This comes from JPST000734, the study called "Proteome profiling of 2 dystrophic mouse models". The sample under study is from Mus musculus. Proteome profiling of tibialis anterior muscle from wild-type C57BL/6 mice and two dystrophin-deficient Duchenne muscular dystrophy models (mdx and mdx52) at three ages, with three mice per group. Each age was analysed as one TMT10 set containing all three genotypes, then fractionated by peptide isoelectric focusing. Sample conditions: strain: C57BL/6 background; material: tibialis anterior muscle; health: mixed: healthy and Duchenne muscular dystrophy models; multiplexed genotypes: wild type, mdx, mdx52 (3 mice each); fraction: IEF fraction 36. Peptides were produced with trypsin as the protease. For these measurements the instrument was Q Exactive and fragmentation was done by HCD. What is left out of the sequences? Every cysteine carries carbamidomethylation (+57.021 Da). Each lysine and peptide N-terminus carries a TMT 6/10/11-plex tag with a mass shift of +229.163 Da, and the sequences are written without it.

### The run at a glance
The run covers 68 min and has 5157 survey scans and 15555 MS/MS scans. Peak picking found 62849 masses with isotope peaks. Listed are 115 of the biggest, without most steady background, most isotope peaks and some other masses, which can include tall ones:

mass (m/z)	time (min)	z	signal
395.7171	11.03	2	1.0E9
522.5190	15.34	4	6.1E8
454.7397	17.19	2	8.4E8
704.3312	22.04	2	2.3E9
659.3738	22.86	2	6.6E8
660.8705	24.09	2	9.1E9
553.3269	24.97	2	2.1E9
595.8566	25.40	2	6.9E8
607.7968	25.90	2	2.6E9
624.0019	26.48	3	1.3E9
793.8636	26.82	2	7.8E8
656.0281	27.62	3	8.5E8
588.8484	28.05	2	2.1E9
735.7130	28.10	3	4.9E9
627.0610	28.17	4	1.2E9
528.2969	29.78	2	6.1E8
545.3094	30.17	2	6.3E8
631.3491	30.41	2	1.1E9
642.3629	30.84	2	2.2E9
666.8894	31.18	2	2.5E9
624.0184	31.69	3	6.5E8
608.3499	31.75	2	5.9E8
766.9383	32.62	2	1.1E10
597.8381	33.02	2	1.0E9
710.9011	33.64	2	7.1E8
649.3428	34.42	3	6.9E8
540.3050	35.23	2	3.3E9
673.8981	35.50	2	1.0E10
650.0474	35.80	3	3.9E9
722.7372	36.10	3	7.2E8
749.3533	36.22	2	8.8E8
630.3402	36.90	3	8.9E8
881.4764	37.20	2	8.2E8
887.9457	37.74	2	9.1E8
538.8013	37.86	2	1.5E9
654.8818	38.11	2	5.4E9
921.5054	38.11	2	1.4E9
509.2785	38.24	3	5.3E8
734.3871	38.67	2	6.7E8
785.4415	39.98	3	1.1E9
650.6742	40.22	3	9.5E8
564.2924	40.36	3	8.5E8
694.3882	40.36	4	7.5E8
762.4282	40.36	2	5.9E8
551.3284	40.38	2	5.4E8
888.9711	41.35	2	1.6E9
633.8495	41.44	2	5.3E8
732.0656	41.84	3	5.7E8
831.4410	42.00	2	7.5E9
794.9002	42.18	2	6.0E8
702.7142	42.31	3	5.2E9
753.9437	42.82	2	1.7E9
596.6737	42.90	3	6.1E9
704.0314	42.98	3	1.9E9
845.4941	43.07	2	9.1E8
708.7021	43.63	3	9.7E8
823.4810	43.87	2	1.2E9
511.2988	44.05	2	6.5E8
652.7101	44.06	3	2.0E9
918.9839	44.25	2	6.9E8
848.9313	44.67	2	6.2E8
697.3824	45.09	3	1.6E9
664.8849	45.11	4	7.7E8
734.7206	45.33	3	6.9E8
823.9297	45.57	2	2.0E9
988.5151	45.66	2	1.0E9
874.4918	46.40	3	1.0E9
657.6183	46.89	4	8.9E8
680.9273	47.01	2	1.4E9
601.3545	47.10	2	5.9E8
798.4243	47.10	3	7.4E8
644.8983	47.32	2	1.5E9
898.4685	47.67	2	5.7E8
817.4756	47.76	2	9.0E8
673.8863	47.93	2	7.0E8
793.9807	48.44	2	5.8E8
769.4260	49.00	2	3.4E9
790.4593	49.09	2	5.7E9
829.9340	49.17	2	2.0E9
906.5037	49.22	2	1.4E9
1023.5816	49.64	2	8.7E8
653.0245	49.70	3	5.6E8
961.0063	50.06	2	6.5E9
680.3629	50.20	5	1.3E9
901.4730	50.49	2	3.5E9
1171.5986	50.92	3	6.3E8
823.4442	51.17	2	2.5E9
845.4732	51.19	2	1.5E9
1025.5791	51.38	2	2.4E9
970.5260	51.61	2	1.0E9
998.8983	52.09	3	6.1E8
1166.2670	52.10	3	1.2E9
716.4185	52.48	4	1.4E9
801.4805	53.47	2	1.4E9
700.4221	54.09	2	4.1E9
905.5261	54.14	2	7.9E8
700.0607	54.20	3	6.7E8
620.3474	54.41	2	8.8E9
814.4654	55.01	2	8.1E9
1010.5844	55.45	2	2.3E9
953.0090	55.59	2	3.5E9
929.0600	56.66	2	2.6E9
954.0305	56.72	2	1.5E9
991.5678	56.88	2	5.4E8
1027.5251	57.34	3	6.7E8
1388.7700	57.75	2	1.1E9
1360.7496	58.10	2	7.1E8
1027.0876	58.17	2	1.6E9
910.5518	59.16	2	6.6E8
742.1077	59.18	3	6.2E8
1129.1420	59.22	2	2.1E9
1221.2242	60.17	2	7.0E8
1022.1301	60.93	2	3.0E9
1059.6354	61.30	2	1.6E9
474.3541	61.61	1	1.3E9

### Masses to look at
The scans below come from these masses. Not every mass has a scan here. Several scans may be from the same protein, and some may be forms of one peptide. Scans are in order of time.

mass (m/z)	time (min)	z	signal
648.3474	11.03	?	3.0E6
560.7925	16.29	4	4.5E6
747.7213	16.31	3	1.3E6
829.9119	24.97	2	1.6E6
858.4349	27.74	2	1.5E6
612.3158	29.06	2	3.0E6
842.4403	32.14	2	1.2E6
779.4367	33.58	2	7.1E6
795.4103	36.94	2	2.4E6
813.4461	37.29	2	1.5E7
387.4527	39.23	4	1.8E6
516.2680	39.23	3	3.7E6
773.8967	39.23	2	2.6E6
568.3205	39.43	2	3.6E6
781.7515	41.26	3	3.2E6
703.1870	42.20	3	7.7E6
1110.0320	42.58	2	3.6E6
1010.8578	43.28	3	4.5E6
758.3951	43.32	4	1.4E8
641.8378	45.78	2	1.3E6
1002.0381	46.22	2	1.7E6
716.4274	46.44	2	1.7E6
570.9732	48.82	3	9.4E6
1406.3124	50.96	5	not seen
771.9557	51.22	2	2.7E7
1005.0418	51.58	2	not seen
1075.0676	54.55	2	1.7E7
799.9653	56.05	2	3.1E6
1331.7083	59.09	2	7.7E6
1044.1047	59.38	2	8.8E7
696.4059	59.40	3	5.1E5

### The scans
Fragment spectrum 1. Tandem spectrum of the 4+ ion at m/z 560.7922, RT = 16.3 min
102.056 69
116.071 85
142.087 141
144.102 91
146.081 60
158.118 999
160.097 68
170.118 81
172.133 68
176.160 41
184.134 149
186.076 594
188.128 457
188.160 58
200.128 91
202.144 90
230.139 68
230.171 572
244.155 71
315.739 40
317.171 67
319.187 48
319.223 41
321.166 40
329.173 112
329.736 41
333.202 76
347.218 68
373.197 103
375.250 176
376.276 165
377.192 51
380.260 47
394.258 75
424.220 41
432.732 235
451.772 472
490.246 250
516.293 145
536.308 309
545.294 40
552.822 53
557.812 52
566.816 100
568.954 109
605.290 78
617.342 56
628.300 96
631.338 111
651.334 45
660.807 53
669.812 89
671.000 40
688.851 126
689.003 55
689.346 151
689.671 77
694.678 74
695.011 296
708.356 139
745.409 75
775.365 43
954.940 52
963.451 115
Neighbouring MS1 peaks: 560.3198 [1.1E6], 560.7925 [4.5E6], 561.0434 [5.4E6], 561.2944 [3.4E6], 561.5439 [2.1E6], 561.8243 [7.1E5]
Identified fragments:
mz,ion
102.056,Imm-E
230.171,intact tag
329.736,b2^2+
376.276,y1
394.258,b3^2+
424.220,y5-NH3^2+
432.732,y5^2+
451.772,b4^2+
490.246,y6^2+
516.293,b5^2+
536.308,y2
557.812,b6-H2O^2+
566.816,b6^2+
568.954,b11^3+
605.290,y8^2+
631.338,b7^2+
651.334,y3
660.807,y9-H2O^2+
669.812,y9^2+
688.851,b8^2+
708.356,y4
Suggested sequence: AKEDETEDRGDCK
Probability correct: 99%
From: TP53-binding protein 1 (Tp53bp1, P70399)

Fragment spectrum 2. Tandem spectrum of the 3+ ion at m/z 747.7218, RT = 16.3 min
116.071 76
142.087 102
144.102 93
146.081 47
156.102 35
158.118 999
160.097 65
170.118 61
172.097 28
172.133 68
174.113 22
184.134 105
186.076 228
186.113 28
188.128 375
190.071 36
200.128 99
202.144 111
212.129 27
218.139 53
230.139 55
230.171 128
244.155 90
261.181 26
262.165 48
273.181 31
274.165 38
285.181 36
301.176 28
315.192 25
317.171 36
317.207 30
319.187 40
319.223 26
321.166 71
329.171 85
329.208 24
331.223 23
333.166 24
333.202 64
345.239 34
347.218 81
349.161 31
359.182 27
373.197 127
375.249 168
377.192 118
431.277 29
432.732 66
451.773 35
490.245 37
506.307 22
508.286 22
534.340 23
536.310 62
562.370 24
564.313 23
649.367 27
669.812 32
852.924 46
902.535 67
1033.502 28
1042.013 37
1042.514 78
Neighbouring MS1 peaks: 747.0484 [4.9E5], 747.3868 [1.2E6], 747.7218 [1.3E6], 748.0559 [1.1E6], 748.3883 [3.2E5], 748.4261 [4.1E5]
Identified fragments:
mz,ion
230.171,intact tag
432.732,y5^2+
451.773,b4^2+
490.245,y6^2+
536.310,y2
669.812,y9^2+
852.924,b11^2+
902.535,b4
Suggested sequence: AKEDETEDRGDCK with an M+1 precursor
Probability correct: 50%
From: TP53-binding protein 1 (Tp53bp1, P70399), if the peptide is right

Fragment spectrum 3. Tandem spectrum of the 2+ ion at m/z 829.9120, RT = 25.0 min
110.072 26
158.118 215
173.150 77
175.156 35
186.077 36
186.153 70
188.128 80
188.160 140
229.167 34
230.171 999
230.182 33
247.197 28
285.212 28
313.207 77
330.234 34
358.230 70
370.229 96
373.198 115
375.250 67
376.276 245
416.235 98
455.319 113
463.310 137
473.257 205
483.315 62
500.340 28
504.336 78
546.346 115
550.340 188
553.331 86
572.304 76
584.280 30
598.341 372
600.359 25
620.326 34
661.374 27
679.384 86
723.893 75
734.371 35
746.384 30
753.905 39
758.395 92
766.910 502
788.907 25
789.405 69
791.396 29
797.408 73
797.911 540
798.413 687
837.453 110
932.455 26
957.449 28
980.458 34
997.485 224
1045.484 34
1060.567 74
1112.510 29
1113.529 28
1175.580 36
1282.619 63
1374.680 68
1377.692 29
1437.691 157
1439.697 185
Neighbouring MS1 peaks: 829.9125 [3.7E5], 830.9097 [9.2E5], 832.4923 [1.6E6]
Identified fragments:
mz,ion
230.171,intact tag
370.229,b2-CH4SO
376.276,y1
463.310,y2
483.315,b3-CH4SO
550.340,y3
598.341,b4-CH4SO
661.374,y4-H2O
679.384,y4
797.911,precursor-CH4SO^2+
798.413,precursor-CH4SO^2+ isotope
837.453,y6
980.458,y7-NH3
997.485,y7
1045.484,b8-CH4SO
1112.510,y8
1282.619,y10
Suggested sequence: M(+15.99)GLDCGTESSK
Probability correct: 99%
From: Phosphoglycerate kinase 1 (Pgk1, P09411)

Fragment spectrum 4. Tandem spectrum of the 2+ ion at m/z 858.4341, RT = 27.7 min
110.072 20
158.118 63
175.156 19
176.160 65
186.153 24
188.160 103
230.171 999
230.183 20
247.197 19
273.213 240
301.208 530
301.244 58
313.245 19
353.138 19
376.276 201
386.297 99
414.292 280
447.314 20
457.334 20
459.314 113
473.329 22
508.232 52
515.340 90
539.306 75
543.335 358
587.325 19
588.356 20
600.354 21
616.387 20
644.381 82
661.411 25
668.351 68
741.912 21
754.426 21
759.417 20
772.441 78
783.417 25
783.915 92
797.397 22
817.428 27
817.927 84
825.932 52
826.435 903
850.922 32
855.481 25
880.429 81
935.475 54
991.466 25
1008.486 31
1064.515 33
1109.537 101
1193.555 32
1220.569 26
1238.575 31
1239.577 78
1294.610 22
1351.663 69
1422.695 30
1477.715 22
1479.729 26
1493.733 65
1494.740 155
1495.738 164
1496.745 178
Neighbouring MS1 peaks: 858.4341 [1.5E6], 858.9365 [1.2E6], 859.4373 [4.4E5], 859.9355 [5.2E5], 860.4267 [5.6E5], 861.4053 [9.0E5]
Identified fragments:
mz,ion
230.171,intact tag
273.213,a1
301.208,b1
376.276,y1
386.297,a2
414.292,b2
459.314,y2-CH4SO
515.340,a3
543.335,b3
588.356,y3-CH4SO
616.387,a4
644.381,b4
754.426,b5-H2O
772.441,b5
826.435,precursor-CH4SO^2+
880.429,y5-CH4SO
935.475,b6
1008.486,y6-CH4SO
1064.515,b7
1109.537,y7-CH4SO
1193.555,b8
1238.575,y8-CH4SO
1351.663,y9-CH4SO
Suggested sequence: ALETQM(+31.99)EEM(+15.99)K
Probability correct: 90%
From: Myosin-11 (Myh11, O08638)

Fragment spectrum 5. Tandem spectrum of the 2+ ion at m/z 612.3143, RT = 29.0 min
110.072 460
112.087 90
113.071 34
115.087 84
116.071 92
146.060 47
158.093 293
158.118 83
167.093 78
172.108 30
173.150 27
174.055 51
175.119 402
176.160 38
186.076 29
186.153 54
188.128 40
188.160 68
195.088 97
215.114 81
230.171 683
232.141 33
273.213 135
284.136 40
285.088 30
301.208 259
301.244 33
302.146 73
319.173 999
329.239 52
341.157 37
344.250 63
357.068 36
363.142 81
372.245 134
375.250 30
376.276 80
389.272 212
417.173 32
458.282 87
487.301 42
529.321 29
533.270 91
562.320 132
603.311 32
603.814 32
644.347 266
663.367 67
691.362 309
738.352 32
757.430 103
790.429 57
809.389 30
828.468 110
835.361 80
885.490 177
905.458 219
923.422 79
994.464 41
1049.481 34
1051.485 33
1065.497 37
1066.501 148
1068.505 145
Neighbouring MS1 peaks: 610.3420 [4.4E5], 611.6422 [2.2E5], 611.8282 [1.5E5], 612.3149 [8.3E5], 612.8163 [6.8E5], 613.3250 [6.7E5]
Identified fragments:
mz,ion
112.087,Imm-R-NH3
158.093,y1-NH3
175.119,y1
215.114,y2-NH3
230.171,intact tag
232.141,y2
273.213,a1
301.208,b1
302.146,y3-NH3
319.173,y3
344.250,a2
372.245,b2
417.173,y4-NH3
533.270,y5
562.320,b3
603.311,precursor-H2O^2+
603.814,precursor-H2O^2+ isotope
663.367,a4
691.362,b4
790.429,b5
835.361,y7-NH3
905.458,b6
923.422,y8
Suggested sequence: AAW(+3.99)EVDSGR
Probability correct: 90%
From: Medium-chain specific acyl-CoA dehydrogenase, mitochondrial (Acadm, P45952)

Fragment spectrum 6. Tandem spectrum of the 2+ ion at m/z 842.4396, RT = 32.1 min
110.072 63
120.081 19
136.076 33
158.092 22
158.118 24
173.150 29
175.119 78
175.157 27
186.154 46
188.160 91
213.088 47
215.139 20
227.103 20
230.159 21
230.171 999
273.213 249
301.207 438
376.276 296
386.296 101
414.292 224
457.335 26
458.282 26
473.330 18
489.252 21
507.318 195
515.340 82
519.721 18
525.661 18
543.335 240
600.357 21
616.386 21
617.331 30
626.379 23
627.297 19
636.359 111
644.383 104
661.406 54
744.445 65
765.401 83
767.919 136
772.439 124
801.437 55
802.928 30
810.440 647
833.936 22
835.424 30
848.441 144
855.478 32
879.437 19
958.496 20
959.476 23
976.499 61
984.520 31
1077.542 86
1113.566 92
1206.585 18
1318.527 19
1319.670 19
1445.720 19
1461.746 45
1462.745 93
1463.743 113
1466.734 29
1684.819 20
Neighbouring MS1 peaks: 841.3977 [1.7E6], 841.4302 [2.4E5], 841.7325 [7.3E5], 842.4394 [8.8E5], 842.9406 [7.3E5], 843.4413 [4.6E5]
Relative to scan 4, this peptide measures about 31.99 Da lighter. Shared peaks include scan 4's b1, b2, b3, b4, b5 and y1.
Identified fragments:
mz,ion
230.171,intact tag
273.213,a1
301.207,b1
376.276,y1
386.296,a2
414.292,b2
507.318,y2
515.340,a3
543.335,b3
616.386,a4
636.359,y3
644.383,b4
744.445,a5
765.401,y4
772.439,b5
810.440,precursor-CH4SO^2+
848.441,y5-CH4SO
855.478,b6-CH4SO
976.499,y6-CH4SO
984.520,b7-CH4SO
1077.542,y7-CH4SO
1113.566,b8-CH4SO
1206.585,y8-CH4SO
1319.670,y9-CH4SO
Suggested sequence: ALETQM(+15.99)EEMK
Probability correct: 99%
From: Myosin-11 (Myh11, O08638)

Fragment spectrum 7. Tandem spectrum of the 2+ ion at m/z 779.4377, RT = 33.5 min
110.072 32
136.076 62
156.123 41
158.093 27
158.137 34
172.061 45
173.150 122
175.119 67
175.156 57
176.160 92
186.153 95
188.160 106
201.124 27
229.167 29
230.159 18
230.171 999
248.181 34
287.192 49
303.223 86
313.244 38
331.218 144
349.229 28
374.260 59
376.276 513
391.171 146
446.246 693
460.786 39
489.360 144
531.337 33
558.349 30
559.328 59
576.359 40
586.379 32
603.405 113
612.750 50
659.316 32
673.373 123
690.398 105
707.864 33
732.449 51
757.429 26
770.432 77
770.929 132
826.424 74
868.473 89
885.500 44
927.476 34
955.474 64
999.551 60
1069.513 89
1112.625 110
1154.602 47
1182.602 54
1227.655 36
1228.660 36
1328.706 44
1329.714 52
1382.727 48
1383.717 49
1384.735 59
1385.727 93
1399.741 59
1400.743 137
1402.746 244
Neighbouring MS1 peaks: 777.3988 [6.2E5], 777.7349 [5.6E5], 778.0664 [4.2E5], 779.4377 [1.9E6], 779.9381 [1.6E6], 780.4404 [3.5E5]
Identified fragments:
mz,ion
110.072,Imm-H
230.171,intact tag
303.223,a1
331.218,b1
376.276,y1
446.246,b2
489.360,y2
531.337,a3
559.328,b3
586.379,y3-NH3
603.405,y3
673.373,b4
732.449,y4
770.432,precursor-H2O^2+
770.929,precursor-NH3^2+
826.424,b5
868.473,y5-NH3
885.500,y5
927.476,a6
955.474,b6
999.551,y6
1069.513,b7
1112.625,y7
1154.602,a8
1182.602,b8
1227.655,y8
1228.660,y8 isotope
Suggested sequence: TDLNH(+15.99)ENLK
Probability correct: 90%
From: Creatine kinase M-type (Ckm, P07310)

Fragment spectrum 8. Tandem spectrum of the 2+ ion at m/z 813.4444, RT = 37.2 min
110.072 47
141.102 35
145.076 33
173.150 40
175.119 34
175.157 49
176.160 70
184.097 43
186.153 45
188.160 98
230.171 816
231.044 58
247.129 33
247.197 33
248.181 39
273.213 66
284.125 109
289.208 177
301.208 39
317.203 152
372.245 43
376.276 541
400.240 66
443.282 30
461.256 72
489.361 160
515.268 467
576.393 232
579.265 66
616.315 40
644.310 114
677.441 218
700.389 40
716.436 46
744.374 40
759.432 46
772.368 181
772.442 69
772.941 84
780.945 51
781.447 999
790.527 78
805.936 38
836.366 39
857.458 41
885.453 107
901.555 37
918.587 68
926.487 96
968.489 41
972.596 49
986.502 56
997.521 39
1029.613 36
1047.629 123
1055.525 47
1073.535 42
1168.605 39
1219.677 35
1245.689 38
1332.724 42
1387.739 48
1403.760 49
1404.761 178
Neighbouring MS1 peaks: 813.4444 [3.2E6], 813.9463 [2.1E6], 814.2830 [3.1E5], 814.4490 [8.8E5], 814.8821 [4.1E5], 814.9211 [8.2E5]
Identified fragments:
mz,ion
230.171,intact tag
289.208,a1
317.203,b1
376.276,y1
400.240,b2-CH4SO
489.361,y2
515.268,b3-CH4SO
576.393,y3
579.265,b3
644.310,b4-CH4SO
677.441,y4
772.368,b5-CH4SO
781.447,precursor-CH4SO^2+
790.527,y5
836.366,b5
885.453,b6-CH4SO
901.555,y6-NH3
918.587,y6
986.502,b7-CH4SO
1029.613,y7-H2O
1047.629,y7
1073.535,b8-CH4SO
1245.689,y9-CH4SO
Suggested sequence: SM(+15.99)DEQLTSLK
Probability correct: 99%
From: Utrophin (Utrn, E9Q6R7)

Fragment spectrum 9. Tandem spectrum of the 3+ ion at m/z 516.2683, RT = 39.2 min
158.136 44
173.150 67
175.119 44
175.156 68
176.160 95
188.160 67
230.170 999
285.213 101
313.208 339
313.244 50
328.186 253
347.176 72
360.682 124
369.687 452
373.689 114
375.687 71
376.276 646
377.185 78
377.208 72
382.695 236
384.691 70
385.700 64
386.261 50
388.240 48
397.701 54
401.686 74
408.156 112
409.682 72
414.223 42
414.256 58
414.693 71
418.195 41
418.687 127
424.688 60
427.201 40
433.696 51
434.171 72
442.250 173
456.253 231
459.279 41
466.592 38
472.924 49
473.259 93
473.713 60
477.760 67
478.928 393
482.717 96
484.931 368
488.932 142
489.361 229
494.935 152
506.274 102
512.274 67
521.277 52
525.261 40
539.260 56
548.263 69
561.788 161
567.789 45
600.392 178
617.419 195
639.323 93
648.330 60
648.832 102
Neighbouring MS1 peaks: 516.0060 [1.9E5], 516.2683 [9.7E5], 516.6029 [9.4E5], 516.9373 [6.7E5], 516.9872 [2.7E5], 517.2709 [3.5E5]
Identified fragments:
mz,ion
230.170,intact tag
376.276,y1
377.185,y4-NH3^2+
377.208,b1
385.700,y4^2+
442.250,b2-CH4SO
477.760,y6^2+
489.361,y2
494.935,precursor-CH4SO^3+
512.274,y7-H2O^2+
521.277,y7^2+
600.392,y3-NH3
617.419,y3
Suggested sequence: M(+15.99)ESALDQLK plus a calcium ion in place of two protons (+37.947 Da), site not determined
Probability correct: 90%
From: Transaldolase (Taldo1, Q93092)

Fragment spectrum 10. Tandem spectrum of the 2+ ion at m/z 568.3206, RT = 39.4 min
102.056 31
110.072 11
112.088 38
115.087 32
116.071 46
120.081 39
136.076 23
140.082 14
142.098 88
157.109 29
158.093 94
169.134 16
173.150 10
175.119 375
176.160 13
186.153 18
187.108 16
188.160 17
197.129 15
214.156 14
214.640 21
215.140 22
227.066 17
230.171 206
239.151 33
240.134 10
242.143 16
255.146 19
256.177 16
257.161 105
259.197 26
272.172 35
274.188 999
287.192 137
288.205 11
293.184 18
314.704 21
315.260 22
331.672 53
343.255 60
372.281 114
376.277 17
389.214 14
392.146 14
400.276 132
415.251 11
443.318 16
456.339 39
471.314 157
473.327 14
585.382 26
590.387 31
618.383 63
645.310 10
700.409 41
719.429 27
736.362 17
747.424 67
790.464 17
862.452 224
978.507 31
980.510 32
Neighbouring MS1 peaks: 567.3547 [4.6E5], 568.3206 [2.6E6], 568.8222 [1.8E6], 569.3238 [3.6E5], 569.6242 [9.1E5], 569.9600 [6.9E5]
Identified fragments:
mz,ion
102.056,Imm-E
112.088,Imm-R-NH3
120.081,Imm-F
157.109,y1-H2O
158.093,y1-NH3
175.119,y1
230.171,intact tag
256.177,y2-H2O
257.161,y2-NH3
259.197,a1
274.188,y2
287.192,b1
372.281,a2
389.214,y3
392.146,internal FED
400.276,b2
443.318,a3
471.314,b3
590.387,a4
618.383,b4
719.429,a5
736.362,y6
747.424,b5
862.452,b6
Suggested sequence: GIAFEDVR
Probability correct: 99%
From: Medium-chain specific acyl-CoA dehydrogenase, mitochondrial (Acadm, P45952)

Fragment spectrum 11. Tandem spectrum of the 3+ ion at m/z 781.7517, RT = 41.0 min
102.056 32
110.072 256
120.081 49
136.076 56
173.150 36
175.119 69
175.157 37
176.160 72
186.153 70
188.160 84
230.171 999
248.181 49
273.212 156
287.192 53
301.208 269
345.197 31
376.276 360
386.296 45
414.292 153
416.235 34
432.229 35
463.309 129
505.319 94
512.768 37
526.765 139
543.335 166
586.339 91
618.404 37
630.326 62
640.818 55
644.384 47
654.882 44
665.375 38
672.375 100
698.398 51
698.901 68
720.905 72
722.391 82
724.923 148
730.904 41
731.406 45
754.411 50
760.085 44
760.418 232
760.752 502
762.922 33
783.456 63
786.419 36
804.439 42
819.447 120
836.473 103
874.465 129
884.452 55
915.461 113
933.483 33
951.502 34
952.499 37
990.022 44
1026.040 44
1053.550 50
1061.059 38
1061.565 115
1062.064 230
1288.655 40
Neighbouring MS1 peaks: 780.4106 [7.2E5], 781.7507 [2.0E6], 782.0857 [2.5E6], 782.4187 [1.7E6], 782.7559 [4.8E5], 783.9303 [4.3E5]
Identified fragments:
mz,ion
102.056,Imm-E
230.171,intact tag
273.212,a1
301.208,b1
376.276,y1
386.296,a2
414.292,b2
505.319,y2
543.335,b3
618.404,y3
644.384,a4
654.882,y6^2+
672.375,b4
698.398,y7^2+
698.901,y7^2+ isotope
754.411,y8-NH3^2+
760.418,precursor-CH4SO^3+
760.752,precursor-CH4SO^3+ isotope
762.922,y8^2+
819.447,y4-NH3
836.473,y4
884.452,b6-CH4SO
933.483,y5-H2O
951.502,y5
952.499,y5 isotope
Suggested sequence: ALEEM(+15.99)ESKDW(+31.99)LEK
Probability correct: 90%
From: E3 ubiquitin-protein ligase RNF14 (Rnf14, Q9JI90)

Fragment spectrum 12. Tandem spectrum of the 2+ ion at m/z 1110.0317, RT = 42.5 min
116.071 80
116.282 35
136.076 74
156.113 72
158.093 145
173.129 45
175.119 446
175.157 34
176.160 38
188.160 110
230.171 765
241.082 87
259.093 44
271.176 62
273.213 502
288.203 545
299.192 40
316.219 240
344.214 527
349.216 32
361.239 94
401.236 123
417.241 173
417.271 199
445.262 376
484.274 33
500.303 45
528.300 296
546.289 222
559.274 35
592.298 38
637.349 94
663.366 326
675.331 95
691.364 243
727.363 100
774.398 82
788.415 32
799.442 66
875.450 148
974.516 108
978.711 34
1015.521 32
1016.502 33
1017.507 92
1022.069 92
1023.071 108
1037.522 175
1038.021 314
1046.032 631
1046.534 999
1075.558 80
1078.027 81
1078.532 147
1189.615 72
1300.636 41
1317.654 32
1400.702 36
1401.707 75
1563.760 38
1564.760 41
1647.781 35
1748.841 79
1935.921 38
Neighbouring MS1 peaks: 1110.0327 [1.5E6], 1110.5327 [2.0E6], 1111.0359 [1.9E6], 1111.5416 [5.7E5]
Identified fragments:
mz,ion
136.076,Imm-Y
158.093,y1-NH3
175.119,y1
230.171,intact tag
271.176,y2-NH3
288.203,y2
316.219,a1
344.214,b1
417.241,y3
445.262,b2
528.300,b3-CH4SO
546.289,y4
592.298,b3
675.331,y5
691.364,b4-CH4SO
788.415,y6
875.450,y7
974.516,y8
1075.558,y9
1078.027,precursor-CH4SO^2+
1078.532,precursor-CH4SO^2+ isotope
1189.615,y10
1300.636,y11-NH3
1317.654,y11
1400.702,y12-CH4SO
1563.760,y13-CH4SO
1564.760,y13-CH4SO isotope
Suggested sequence: NTM(+15.99)YM(+15.99)QNTVSLEEELR
Probability correct: 99%
From: Protein Hook homolog 3 (Hook3, Q8BUK6)

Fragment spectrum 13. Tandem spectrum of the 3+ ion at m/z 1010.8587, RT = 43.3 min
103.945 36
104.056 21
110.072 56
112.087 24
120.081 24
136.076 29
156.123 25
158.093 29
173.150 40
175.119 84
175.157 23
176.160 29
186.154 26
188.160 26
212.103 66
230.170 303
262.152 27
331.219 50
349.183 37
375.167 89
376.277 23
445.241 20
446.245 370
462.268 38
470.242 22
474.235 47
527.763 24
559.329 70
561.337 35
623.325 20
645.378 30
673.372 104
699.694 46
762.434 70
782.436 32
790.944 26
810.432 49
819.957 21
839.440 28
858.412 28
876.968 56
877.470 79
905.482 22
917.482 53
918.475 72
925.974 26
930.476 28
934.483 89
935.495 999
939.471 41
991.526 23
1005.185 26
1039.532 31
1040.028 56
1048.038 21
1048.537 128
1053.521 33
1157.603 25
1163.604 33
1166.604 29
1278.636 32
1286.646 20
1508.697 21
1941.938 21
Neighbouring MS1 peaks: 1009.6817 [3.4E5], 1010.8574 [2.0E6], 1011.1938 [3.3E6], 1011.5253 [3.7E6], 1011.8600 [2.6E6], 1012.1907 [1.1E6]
Against scan 7, this peptide measures about 1472.69 Da heavier. The peaks in common include that scan's b1, b2, b3 and b4.
Identified fragments:
mz,ion
110.072,Imm-H
112.087,Imm-R-NH3
136.076,Imm-Y
158.093,y1-NH3
175.119,y1
212.103,internal PN
230.170,intact tag
262.152,y2
331.219,b1
349.183,y3
375.167,internal PNY
445.241,y4-NH3
446.245,b2
462.268,y4
470.242,b6^2+
474.235,internal PNYV
559.329,b3
561.337,y5
645.378,a4
673.372,b4
762.434,b9^2+
782.436,b10-NH3^2+
790.944,b10^2+
810.432,b5
876.968,b12^2+
877.470,b12^2+ isotope
917.482,y8-H2O
918.475,y8-NH3
925.974,b13-NH3^2+
934.483,b13^2+
935.495,y8
939.471,b6
1005.185,precursor-NH3^3+
1039.532,b15-H2O^2+
1040.028,b15-NH3^2+
1048.537,b15^2+
1053.521,b7
1163.604,y10
1166.604,b8
1278.636,y11
Suggested sequence: TDLNHENLKGGDDLDPNYVLSSR
Probability correct: 99%
From: Creatine kinase M-type (Ckm, P07310)

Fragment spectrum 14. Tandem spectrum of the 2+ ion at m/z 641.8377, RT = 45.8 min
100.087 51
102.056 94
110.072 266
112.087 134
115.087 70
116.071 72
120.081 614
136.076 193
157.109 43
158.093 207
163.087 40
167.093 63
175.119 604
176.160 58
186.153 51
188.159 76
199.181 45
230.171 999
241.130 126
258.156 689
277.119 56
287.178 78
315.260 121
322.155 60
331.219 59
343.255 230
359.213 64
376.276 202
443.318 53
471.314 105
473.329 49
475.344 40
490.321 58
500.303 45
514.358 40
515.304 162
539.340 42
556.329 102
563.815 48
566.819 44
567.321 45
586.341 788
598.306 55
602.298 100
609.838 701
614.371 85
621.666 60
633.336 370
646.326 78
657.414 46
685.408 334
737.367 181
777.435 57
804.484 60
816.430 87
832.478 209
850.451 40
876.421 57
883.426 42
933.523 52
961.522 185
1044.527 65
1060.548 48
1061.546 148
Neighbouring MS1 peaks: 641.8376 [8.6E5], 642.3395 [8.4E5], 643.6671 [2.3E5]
Identified fragments:
mz,ion
102.056,Imm-E
112.087,Imm-R-NH3
120.081,Imm-F
157.109,y1-H2O
158.093,y1-NH3
175.119,y1
230.171,intact tag
258.156,y2-CH4SO
315.260,a1
322.155,y2
343.255,b1
443.318,a2
471.314,b2
586.341,b3
609.838,precursor-CH4SO^2+
633.336,y5-CH4SO
657.414,a4
685.408,b4
804.484,a5
832.478,b5
876.421,y7-CH4SO
933.523,a6
961.522,b6
Suggested sequence: LQDVFEM(+15.99)R
Probability correct: 99%
From: Bromodomain-containing protein 4 (Brd4, Q9ESU6) (or a close relative)

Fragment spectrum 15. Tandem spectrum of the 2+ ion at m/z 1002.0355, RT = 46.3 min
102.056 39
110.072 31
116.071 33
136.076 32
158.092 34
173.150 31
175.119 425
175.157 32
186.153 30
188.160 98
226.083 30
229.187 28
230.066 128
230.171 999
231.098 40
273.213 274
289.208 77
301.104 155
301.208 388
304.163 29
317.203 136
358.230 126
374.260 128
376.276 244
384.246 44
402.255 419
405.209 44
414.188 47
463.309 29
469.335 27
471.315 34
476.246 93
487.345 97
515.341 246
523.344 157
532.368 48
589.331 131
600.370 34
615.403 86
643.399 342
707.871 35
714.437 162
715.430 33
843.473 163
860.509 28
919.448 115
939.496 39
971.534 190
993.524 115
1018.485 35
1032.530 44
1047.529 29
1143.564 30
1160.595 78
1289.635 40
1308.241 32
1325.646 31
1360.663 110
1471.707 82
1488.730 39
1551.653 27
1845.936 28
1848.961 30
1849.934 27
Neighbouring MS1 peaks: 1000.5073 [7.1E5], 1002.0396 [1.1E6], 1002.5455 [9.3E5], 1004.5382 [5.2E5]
Identified fragments:
mz,ion
102.056,Imm-E
158.092,y1-NH3
175.119,y1
230.171,intact tag
231.098,internal TE
273.213,a1
301.208,b1
304.163,y2
374.260,a2
384.246,b2-H2O
402.255,b2
405.209,y3
476.246,y4
487.345,a3
515.341,b3
589.331,y5
615.403,a4
643.399,b4
714.437,b5
843.473,b6
919.448,y8
971.534,b7
993.524,precursor-NH3^2+
1032.530,y9
1143.564,y10-NH3
1160.595,y10
1289.635,y11
1360.663,y12
1471.707,y13-NH3
1488.730,y13
Suggested sequence: ATLQAEQLSNELATER
Probability correct: 99%
From: Myosin-11 (Myh11, O08638)

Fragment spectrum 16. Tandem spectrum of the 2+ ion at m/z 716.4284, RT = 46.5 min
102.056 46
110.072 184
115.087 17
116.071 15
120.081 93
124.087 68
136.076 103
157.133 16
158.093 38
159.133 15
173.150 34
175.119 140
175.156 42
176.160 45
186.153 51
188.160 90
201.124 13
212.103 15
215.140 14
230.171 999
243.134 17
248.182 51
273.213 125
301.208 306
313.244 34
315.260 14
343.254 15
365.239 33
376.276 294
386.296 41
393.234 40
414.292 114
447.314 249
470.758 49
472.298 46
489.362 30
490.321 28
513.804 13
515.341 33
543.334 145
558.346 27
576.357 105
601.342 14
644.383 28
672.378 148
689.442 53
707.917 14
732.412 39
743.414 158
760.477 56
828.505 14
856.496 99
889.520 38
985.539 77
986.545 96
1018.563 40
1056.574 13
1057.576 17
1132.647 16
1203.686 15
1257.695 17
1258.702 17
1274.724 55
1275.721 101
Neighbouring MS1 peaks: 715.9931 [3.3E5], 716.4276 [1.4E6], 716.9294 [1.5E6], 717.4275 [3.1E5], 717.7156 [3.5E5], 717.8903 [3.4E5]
Identified fragments:
mz,ion
102.056,Imm-E
215.140,internal LE-CO
230.171,intact tag
243.134,internal LE
273.213,a1
301.208,b1
376.276,y1
386.296,a2
414.292,b2
447.314,y2
515.341,a3
543.334,b3
558.346,y3-H2O
576.357,y3
644.383,a4
672.378,b4
689.442,y4
707.917,precursor-NH3^2+
743.414,b5
760.477,y5
828.505,a6
856.496,b6
889.520,y6
985.539,b7
1018.563,y7
1056.574,b8
1057.576,b8 isotope
Suggested sequence: ALEEALEAK
Probability correct: 99%
From: Myosin-11 (Myh11, O08638) (or a close relative)

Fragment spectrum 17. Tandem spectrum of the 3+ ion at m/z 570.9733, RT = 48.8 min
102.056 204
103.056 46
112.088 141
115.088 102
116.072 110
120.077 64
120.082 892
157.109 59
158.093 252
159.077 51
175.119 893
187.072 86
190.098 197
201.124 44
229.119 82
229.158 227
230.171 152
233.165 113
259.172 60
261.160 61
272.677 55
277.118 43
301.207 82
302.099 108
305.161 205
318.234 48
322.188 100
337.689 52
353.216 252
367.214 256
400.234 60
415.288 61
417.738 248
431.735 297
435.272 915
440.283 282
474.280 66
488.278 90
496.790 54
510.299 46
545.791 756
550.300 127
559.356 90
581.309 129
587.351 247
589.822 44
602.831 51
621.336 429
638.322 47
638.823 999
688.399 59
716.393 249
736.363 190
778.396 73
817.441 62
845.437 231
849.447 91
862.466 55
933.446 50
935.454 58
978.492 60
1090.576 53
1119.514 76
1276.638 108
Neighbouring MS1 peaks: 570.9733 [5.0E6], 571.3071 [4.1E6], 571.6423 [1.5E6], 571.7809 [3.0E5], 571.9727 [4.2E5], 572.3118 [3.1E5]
Identified fragments:
mz,ion
102.056,Imm-E
112.088,Imm-R-NH3
120.082,Imm-F
157.109,y1-H2O
158.093,y1-NH3
159.077,internal N(+0.98)A-CO
175.119,y1
187.072,internal N(+0.98)A
201.124,internal LN(+0.98)-CO
229.119,internal LN(+0.98)
229.158,b2^2+
230.171,intact tag
233.165,internal LF-CO
261.160,internal LF
277.118,internal FE
301.207,b1
302.099,internal N(+0.98)AD
305.161,y2-NH3
322.188,y2
367.214,b4^2+
431.735,b5^2+
435.272,y3
440.283,b2-NH3
488.278,b6^2+
545.791,b7^2+
550.300,y4
581.309,b8^2+
587.351,b3-NH3
621.336,y5
638.823,b9^2+
716.393,b4-NH3
736.363,y6
845.437,b5-NH3
849.447,y7
862.466,b5
978.492,y8
1090.576,b7
1276.638,b9
Suggested sequence: ARFEELN(+0.98)ADLFR
Probability correct: 99%
From: Heat shock cognate 71 kDa protein (Hspa8, P63017) (or a close relative)

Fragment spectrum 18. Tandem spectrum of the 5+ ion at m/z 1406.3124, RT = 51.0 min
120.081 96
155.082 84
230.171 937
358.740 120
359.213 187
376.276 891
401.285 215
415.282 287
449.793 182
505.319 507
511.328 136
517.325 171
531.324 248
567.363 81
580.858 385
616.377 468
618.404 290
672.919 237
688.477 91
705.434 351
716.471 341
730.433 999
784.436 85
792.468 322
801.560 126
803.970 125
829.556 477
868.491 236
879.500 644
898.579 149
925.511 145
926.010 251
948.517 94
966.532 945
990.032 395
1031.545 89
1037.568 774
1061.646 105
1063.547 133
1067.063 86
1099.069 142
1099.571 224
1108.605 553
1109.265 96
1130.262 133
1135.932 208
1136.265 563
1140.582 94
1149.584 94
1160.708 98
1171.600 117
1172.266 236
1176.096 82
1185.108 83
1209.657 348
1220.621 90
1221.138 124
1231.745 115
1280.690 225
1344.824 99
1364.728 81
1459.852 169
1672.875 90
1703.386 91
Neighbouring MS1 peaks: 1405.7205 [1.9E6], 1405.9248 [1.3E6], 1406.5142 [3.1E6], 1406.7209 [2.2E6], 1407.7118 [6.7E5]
Identified fragments: no ion series assigned
Suggested sequence: not identified

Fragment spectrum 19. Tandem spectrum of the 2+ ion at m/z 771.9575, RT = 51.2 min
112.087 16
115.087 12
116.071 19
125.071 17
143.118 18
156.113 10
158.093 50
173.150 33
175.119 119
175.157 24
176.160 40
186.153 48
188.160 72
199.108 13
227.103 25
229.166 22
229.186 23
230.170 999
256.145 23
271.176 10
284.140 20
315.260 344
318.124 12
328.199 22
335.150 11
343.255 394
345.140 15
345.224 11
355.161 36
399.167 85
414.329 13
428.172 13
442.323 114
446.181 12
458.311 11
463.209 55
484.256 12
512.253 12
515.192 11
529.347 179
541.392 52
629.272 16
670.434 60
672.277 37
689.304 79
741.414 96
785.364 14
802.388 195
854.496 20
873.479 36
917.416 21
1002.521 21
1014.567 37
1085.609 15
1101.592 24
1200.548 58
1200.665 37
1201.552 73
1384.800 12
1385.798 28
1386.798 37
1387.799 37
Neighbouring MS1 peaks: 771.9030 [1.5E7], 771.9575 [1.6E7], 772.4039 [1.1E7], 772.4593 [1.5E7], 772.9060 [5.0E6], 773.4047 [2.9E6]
Identified fragments:
mz,ion
112.087,Imm-R-NH3
158.093,y1-NH3
175.119,y1
230.170,intact tag
271.176,y2-NH3
315.260,a1
328.199,y3-NH3
343.255,b1
345.140,internal TQD
345.224,y3
414.329,a2
442.323,b2
458.311,y4
529.347,y5
541.392,b3
670.434,b4
873.479,y8
1002.521,y9
1014.567,b7
1085.609,b8
1101.592,y10
1200.665,y11
Suggested sequence: IVVETQDALGLR
Probability correct: 99%
From: Cadherin-5 (Cdh5, P55284)

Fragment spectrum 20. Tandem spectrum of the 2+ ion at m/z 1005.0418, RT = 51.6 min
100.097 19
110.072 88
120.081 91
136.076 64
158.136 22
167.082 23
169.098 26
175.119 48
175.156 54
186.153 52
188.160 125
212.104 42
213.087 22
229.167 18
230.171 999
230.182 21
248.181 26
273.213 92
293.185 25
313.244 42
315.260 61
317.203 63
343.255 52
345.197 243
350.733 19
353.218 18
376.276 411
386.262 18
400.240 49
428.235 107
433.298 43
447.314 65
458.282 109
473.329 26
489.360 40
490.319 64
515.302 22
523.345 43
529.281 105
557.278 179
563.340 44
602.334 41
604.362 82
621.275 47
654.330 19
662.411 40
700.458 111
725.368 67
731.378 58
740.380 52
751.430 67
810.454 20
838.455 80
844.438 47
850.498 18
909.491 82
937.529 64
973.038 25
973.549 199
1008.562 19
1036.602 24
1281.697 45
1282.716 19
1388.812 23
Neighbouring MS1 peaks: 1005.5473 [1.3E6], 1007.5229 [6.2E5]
Identified fragments:
mz,ion
120.081,Imm-F
230.171,intact tag
317.203,a1
345.197,b1
353.218,internal PALA
376.276,y1
428.235,b2-CH4SO
490.319,y2
557.278,b3-CH4SO
604.362,y3
621.275,b3
654.330,b4-CH4SO
725.368,b5-CH4SO
751.430,y4
838.455,b6-CH4SO
850.498,y5
909.491,b7-CH4SO
937.529,y6
973.038,precursor-CH4SO^2+
1008.562,b8-CH4SO
1036.602,y7
1388.812,y11
Suggested sequence: DM(+15.99)EPALAVSVFNNK
Probability correct: 99%
From: Torsin-1A (Tor1a, Q9ER39)

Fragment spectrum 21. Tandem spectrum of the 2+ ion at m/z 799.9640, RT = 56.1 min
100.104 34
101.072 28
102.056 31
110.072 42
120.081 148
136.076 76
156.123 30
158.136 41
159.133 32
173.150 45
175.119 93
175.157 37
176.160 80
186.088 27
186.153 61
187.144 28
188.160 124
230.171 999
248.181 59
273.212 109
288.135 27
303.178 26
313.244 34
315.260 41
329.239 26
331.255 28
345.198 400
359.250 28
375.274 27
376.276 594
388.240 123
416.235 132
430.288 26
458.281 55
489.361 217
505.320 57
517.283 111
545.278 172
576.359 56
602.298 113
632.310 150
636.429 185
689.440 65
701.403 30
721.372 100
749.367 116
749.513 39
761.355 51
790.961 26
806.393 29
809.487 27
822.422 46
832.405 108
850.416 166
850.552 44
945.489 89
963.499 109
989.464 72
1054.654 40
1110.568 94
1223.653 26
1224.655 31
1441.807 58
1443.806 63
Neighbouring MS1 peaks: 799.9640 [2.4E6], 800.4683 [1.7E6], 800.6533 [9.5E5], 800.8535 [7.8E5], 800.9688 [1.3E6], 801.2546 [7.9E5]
Identified fragments:
mz,ion
102.056,Imm-E
120.081,Imm-F
230.171,intact tag
345.198,b1
359.250,y1-NH3
376.276,y1
388.240,a2
416.235,b2
489.361,y2
517.283,a3
545.278,b3
602.298,b4
636.429,y3
721.372,a5
749.367,b5
749.513,y4
790.961,precursor-H2O^2+
822.422,a6
832.405,b6-H2O
850.416,b6
945.489,b7-H2O
963.499,b7
1054.654,y7
1110.568,b8
1223.653,b9
1224.655,b9 isotope
Suggested sequence: DAEGFTIFIK
Probability correct: 99%
From: P2X purinoceptor 5 (P2rx5, Q91VE2)

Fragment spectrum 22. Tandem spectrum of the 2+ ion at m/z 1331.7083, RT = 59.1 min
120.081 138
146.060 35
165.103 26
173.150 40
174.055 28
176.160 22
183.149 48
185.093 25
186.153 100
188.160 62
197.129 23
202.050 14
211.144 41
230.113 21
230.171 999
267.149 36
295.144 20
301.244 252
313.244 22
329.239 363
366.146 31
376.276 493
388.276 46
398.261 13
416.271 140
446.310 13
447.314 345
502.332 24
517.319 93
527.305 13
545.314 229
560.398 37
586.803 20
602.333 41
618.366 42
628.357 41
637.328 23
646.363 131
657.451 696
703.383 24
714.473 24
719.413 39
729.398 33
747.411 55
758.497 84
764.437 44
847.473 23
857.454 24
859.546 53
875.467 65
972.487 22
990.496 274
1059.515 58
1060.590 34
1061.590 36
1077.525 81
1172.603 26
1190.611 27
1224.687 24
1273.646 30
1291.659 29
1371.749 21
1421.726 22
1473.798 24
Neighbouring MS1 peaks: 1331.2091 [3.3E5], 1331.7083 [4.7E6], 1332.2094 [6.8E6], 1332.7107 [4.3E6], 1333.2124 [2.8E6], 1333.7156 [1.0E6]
Identified fragments:
mz,ion
120.081,Imm-F
183.149,internal PL-CO
211.144,internal PL
230.113,internal TQ
230.171,intact tag
267.149,internal FF-CO
295.144,internal FF
301.244,a1
329.239,b1
366.146,internal FW(+31.99)
376.276,y1
388.276,a2
398.261,b2-H2O
416.271,b2
447.314,y2
517.319,a3
527.305,b3-H2O
545.314,b3
560.398,y3
618.366,a4
628.357,b4-H2O
646.363,b4
657.451,y4
719.413,a5
729.398,b5-H2O
747.411,b5
758.497,y5
847.473,a6
857.454,b6-H2O
859.546,y6
875.467,b6
972.487,b7-H2O
990.496,b7
1059.515,b8-H2O
1060.590,y7-NH3
1061.590,y7-NH3 isotope
1077.525,b8
1172.603,b9-H2O
1190.611,b9
1224.687,y8
1273.646,b10-H2O
1291.659,b10
1371.749,y9
Suggested sequence: VSETTQDSLTFFW(+31.99)TTPLAK
Probability correct: 90%
From: Tenascin (Tnc, Q80YX1)

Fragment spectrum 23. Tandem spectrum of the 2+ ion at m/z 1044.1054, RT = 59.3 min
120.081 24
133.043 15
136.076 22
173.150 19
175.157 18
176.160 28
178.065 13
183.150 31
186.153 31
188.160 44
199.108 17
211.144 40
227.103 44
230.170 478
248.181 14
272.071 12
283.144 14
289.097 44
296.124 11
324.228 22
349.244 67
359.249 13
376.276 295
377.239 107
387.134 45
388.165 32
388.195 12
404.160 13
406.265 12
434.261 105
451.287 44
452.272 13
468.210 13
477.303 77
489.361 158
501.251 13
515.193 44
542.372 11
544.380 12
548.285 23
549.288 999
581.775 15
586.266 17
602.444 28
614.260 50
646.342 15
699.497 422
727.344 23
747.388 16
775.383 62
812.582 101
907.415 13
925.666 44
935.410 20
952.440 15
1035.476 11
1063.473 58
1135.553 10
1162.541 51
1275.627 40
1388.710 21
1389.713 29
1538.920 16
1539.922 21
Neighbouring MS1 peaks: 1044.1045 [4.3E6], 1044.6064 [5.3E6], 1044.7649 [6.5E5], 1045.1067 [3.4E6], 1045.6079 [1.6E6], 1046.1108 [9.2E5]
Identified fragments:
mz,ion
120.081,Imm-F
133.043,Imm-C(cam)
183.150,internal LP-CO
199.108,internal PE-CO
211.144,internal LP
227.103,internal PE
230.170,intact tag
289.097,internal CQ
324.228,internal ILP
349.244,a1
359.249,y1-NH3
376.276,y1
377.239,b1
387.134,internal PEC
388.165,internal CQV
406.265,a2
434.261,b2
489.361,y2
501.251,internal CQVI
515.193,internal PECQ
549.288,b3
602.444,y3
614.260,internal PECQV
646.342,b4
699.497,y4
727.344,internal PECQVI
747.388,a5
775.383,b5
812.582,y5
907.415,a6
925.666,y6
935.410,b6
1035.476,a7
1063.473,b7
1162.541,b8
1275.627,b9
1388.710,b10
1389.713,b10 isotope
1538.920,y11
1539.922,y11 isotope
Suggested sequence: FGDPECQVILPLLK
Probability correct: 99%
From: Trifunctional purine biosynthetic protein adenosine-3 (Gart, Q64737)

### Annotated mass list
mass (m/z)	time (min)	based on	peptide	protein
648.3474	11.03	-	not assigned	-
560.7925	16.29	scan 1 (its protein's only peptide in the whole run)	AKEDETEDRGDCK	Tp53bp1 (rests on one peptide)
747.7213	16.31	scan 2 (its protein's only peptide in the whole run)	AKEDETEDRGDCK with an M+1 precursor (only a guess)	Tp53bp1, if the peptide is right (rests on one peptide)
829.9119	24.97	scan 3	M(+15.99)GLDCGTESSK	Pgk1
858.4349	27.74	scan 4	ALETQM(+31.99)EEM(+15.99)K	Myh11
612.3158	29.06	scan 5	AAW(+3.99)EVDSGR	Acadm
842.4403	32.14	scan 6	ALETQM(+15.99)EEMK	Myh11
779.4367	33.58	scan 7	TDLNH(+15.99)ENLK	Ckm
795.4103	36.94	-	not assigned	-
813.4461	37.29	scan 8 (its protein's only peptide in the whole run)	SM(+15.99)DEQLTSLK	Utrn (rests on one peptide)
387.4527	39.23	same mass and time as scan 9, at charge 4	M(+15.99)ESALDQLK + a calcium ion in place of two protons (+37.947 Da) (site open)	Taldo1
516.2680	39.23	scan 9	M(+15.99)ESALDQLK with a calcium ion in place of two protons (+37.947 Da) (unlocalised)	Taldo1
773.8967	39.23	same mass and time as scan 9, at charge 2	M(+15.99)ESALDQLK, carrying a calcium ion in place of two protons (+37.947 Da) at an undetermined site	Taldo1
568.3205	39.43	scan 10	GIAFEDVR	Acadm
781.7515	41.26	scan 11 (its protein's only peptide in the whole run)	ALEEM(+15.99)ESKDW(+31.99)LEK	Rnf14 (rests on one peptide)
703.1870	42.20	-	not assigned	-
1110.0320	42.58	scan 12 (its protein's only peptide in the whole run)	NTM(+15.99)YM(+15.99)QNTVSLEEELR	Hook3 (rests on one peptide)
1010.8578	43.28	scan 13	TDLNHENLKGGDDLDPNYVLSSR	Ckm
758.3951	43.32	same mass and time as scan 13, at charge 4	TDLNHENLKGGDDLDPNYVLSSR	Ckm
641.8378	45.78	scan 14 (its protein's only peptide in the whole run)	LQDVFEM(+15.99)R	Brd4 (or a close relative) (rests on one peptide)
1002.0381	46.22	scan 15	ATLQAEQLSNELATER	Myh11
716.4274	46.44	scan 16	ALEEALEAK	Myh11 (or a close relative)
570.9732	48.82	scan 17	ARFEELN(+0.98)ADLFR	Hspa8 (or a close relative)
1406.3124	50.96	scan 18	not assigned	-
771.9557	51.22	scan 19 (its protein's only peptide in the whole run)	IVVETQDALGLR	Cdh5 (rests on one peptide)
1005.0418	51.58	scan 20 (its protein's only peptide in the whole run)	DM(+15.99)EPALAVSVFNNK	Tor1a (rests on one peptide)
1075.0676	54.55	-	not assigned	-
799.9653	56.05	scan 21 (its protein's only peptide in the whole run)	DAEGFTIFIK	P2rx5 (rests on one peptide)
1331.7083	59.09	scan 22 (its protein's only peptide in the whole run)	VSETTQDSLTFFW(+31.99)TTPLAK	Tnc (rests on one peptide)
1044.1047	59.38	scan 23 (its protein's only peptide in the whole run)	FGDPECQVILPLLK	Gart (rests on one peptide)
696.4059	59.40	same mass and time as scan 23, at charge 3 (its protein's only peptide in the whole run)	FGDPECQVILPLLK	Gart (rests on one peptide)

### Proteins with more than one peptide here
- Scans 4, 6, 15 and 16: 3 peptides of Myosin-11 (Myh11, O08638). These scans cover residues 1491-1499, 1536-1545 and 1762-1777 of its 1972 residues. 1 of the peptides could also come from a close relative.
- Scans 5 and 10: 2 peptides of Medium-chain specific acyl-CoA dehydrogenase, mitochondrial (Acadm, P45952). These scans cover residues 249-256 and 340-348 of its 421 residues.
- Scans 7 and 13: 2 peptides of Creatine kinase M-type (Ckm, P07310). These scans cover residues 108-130 of its 381 residues.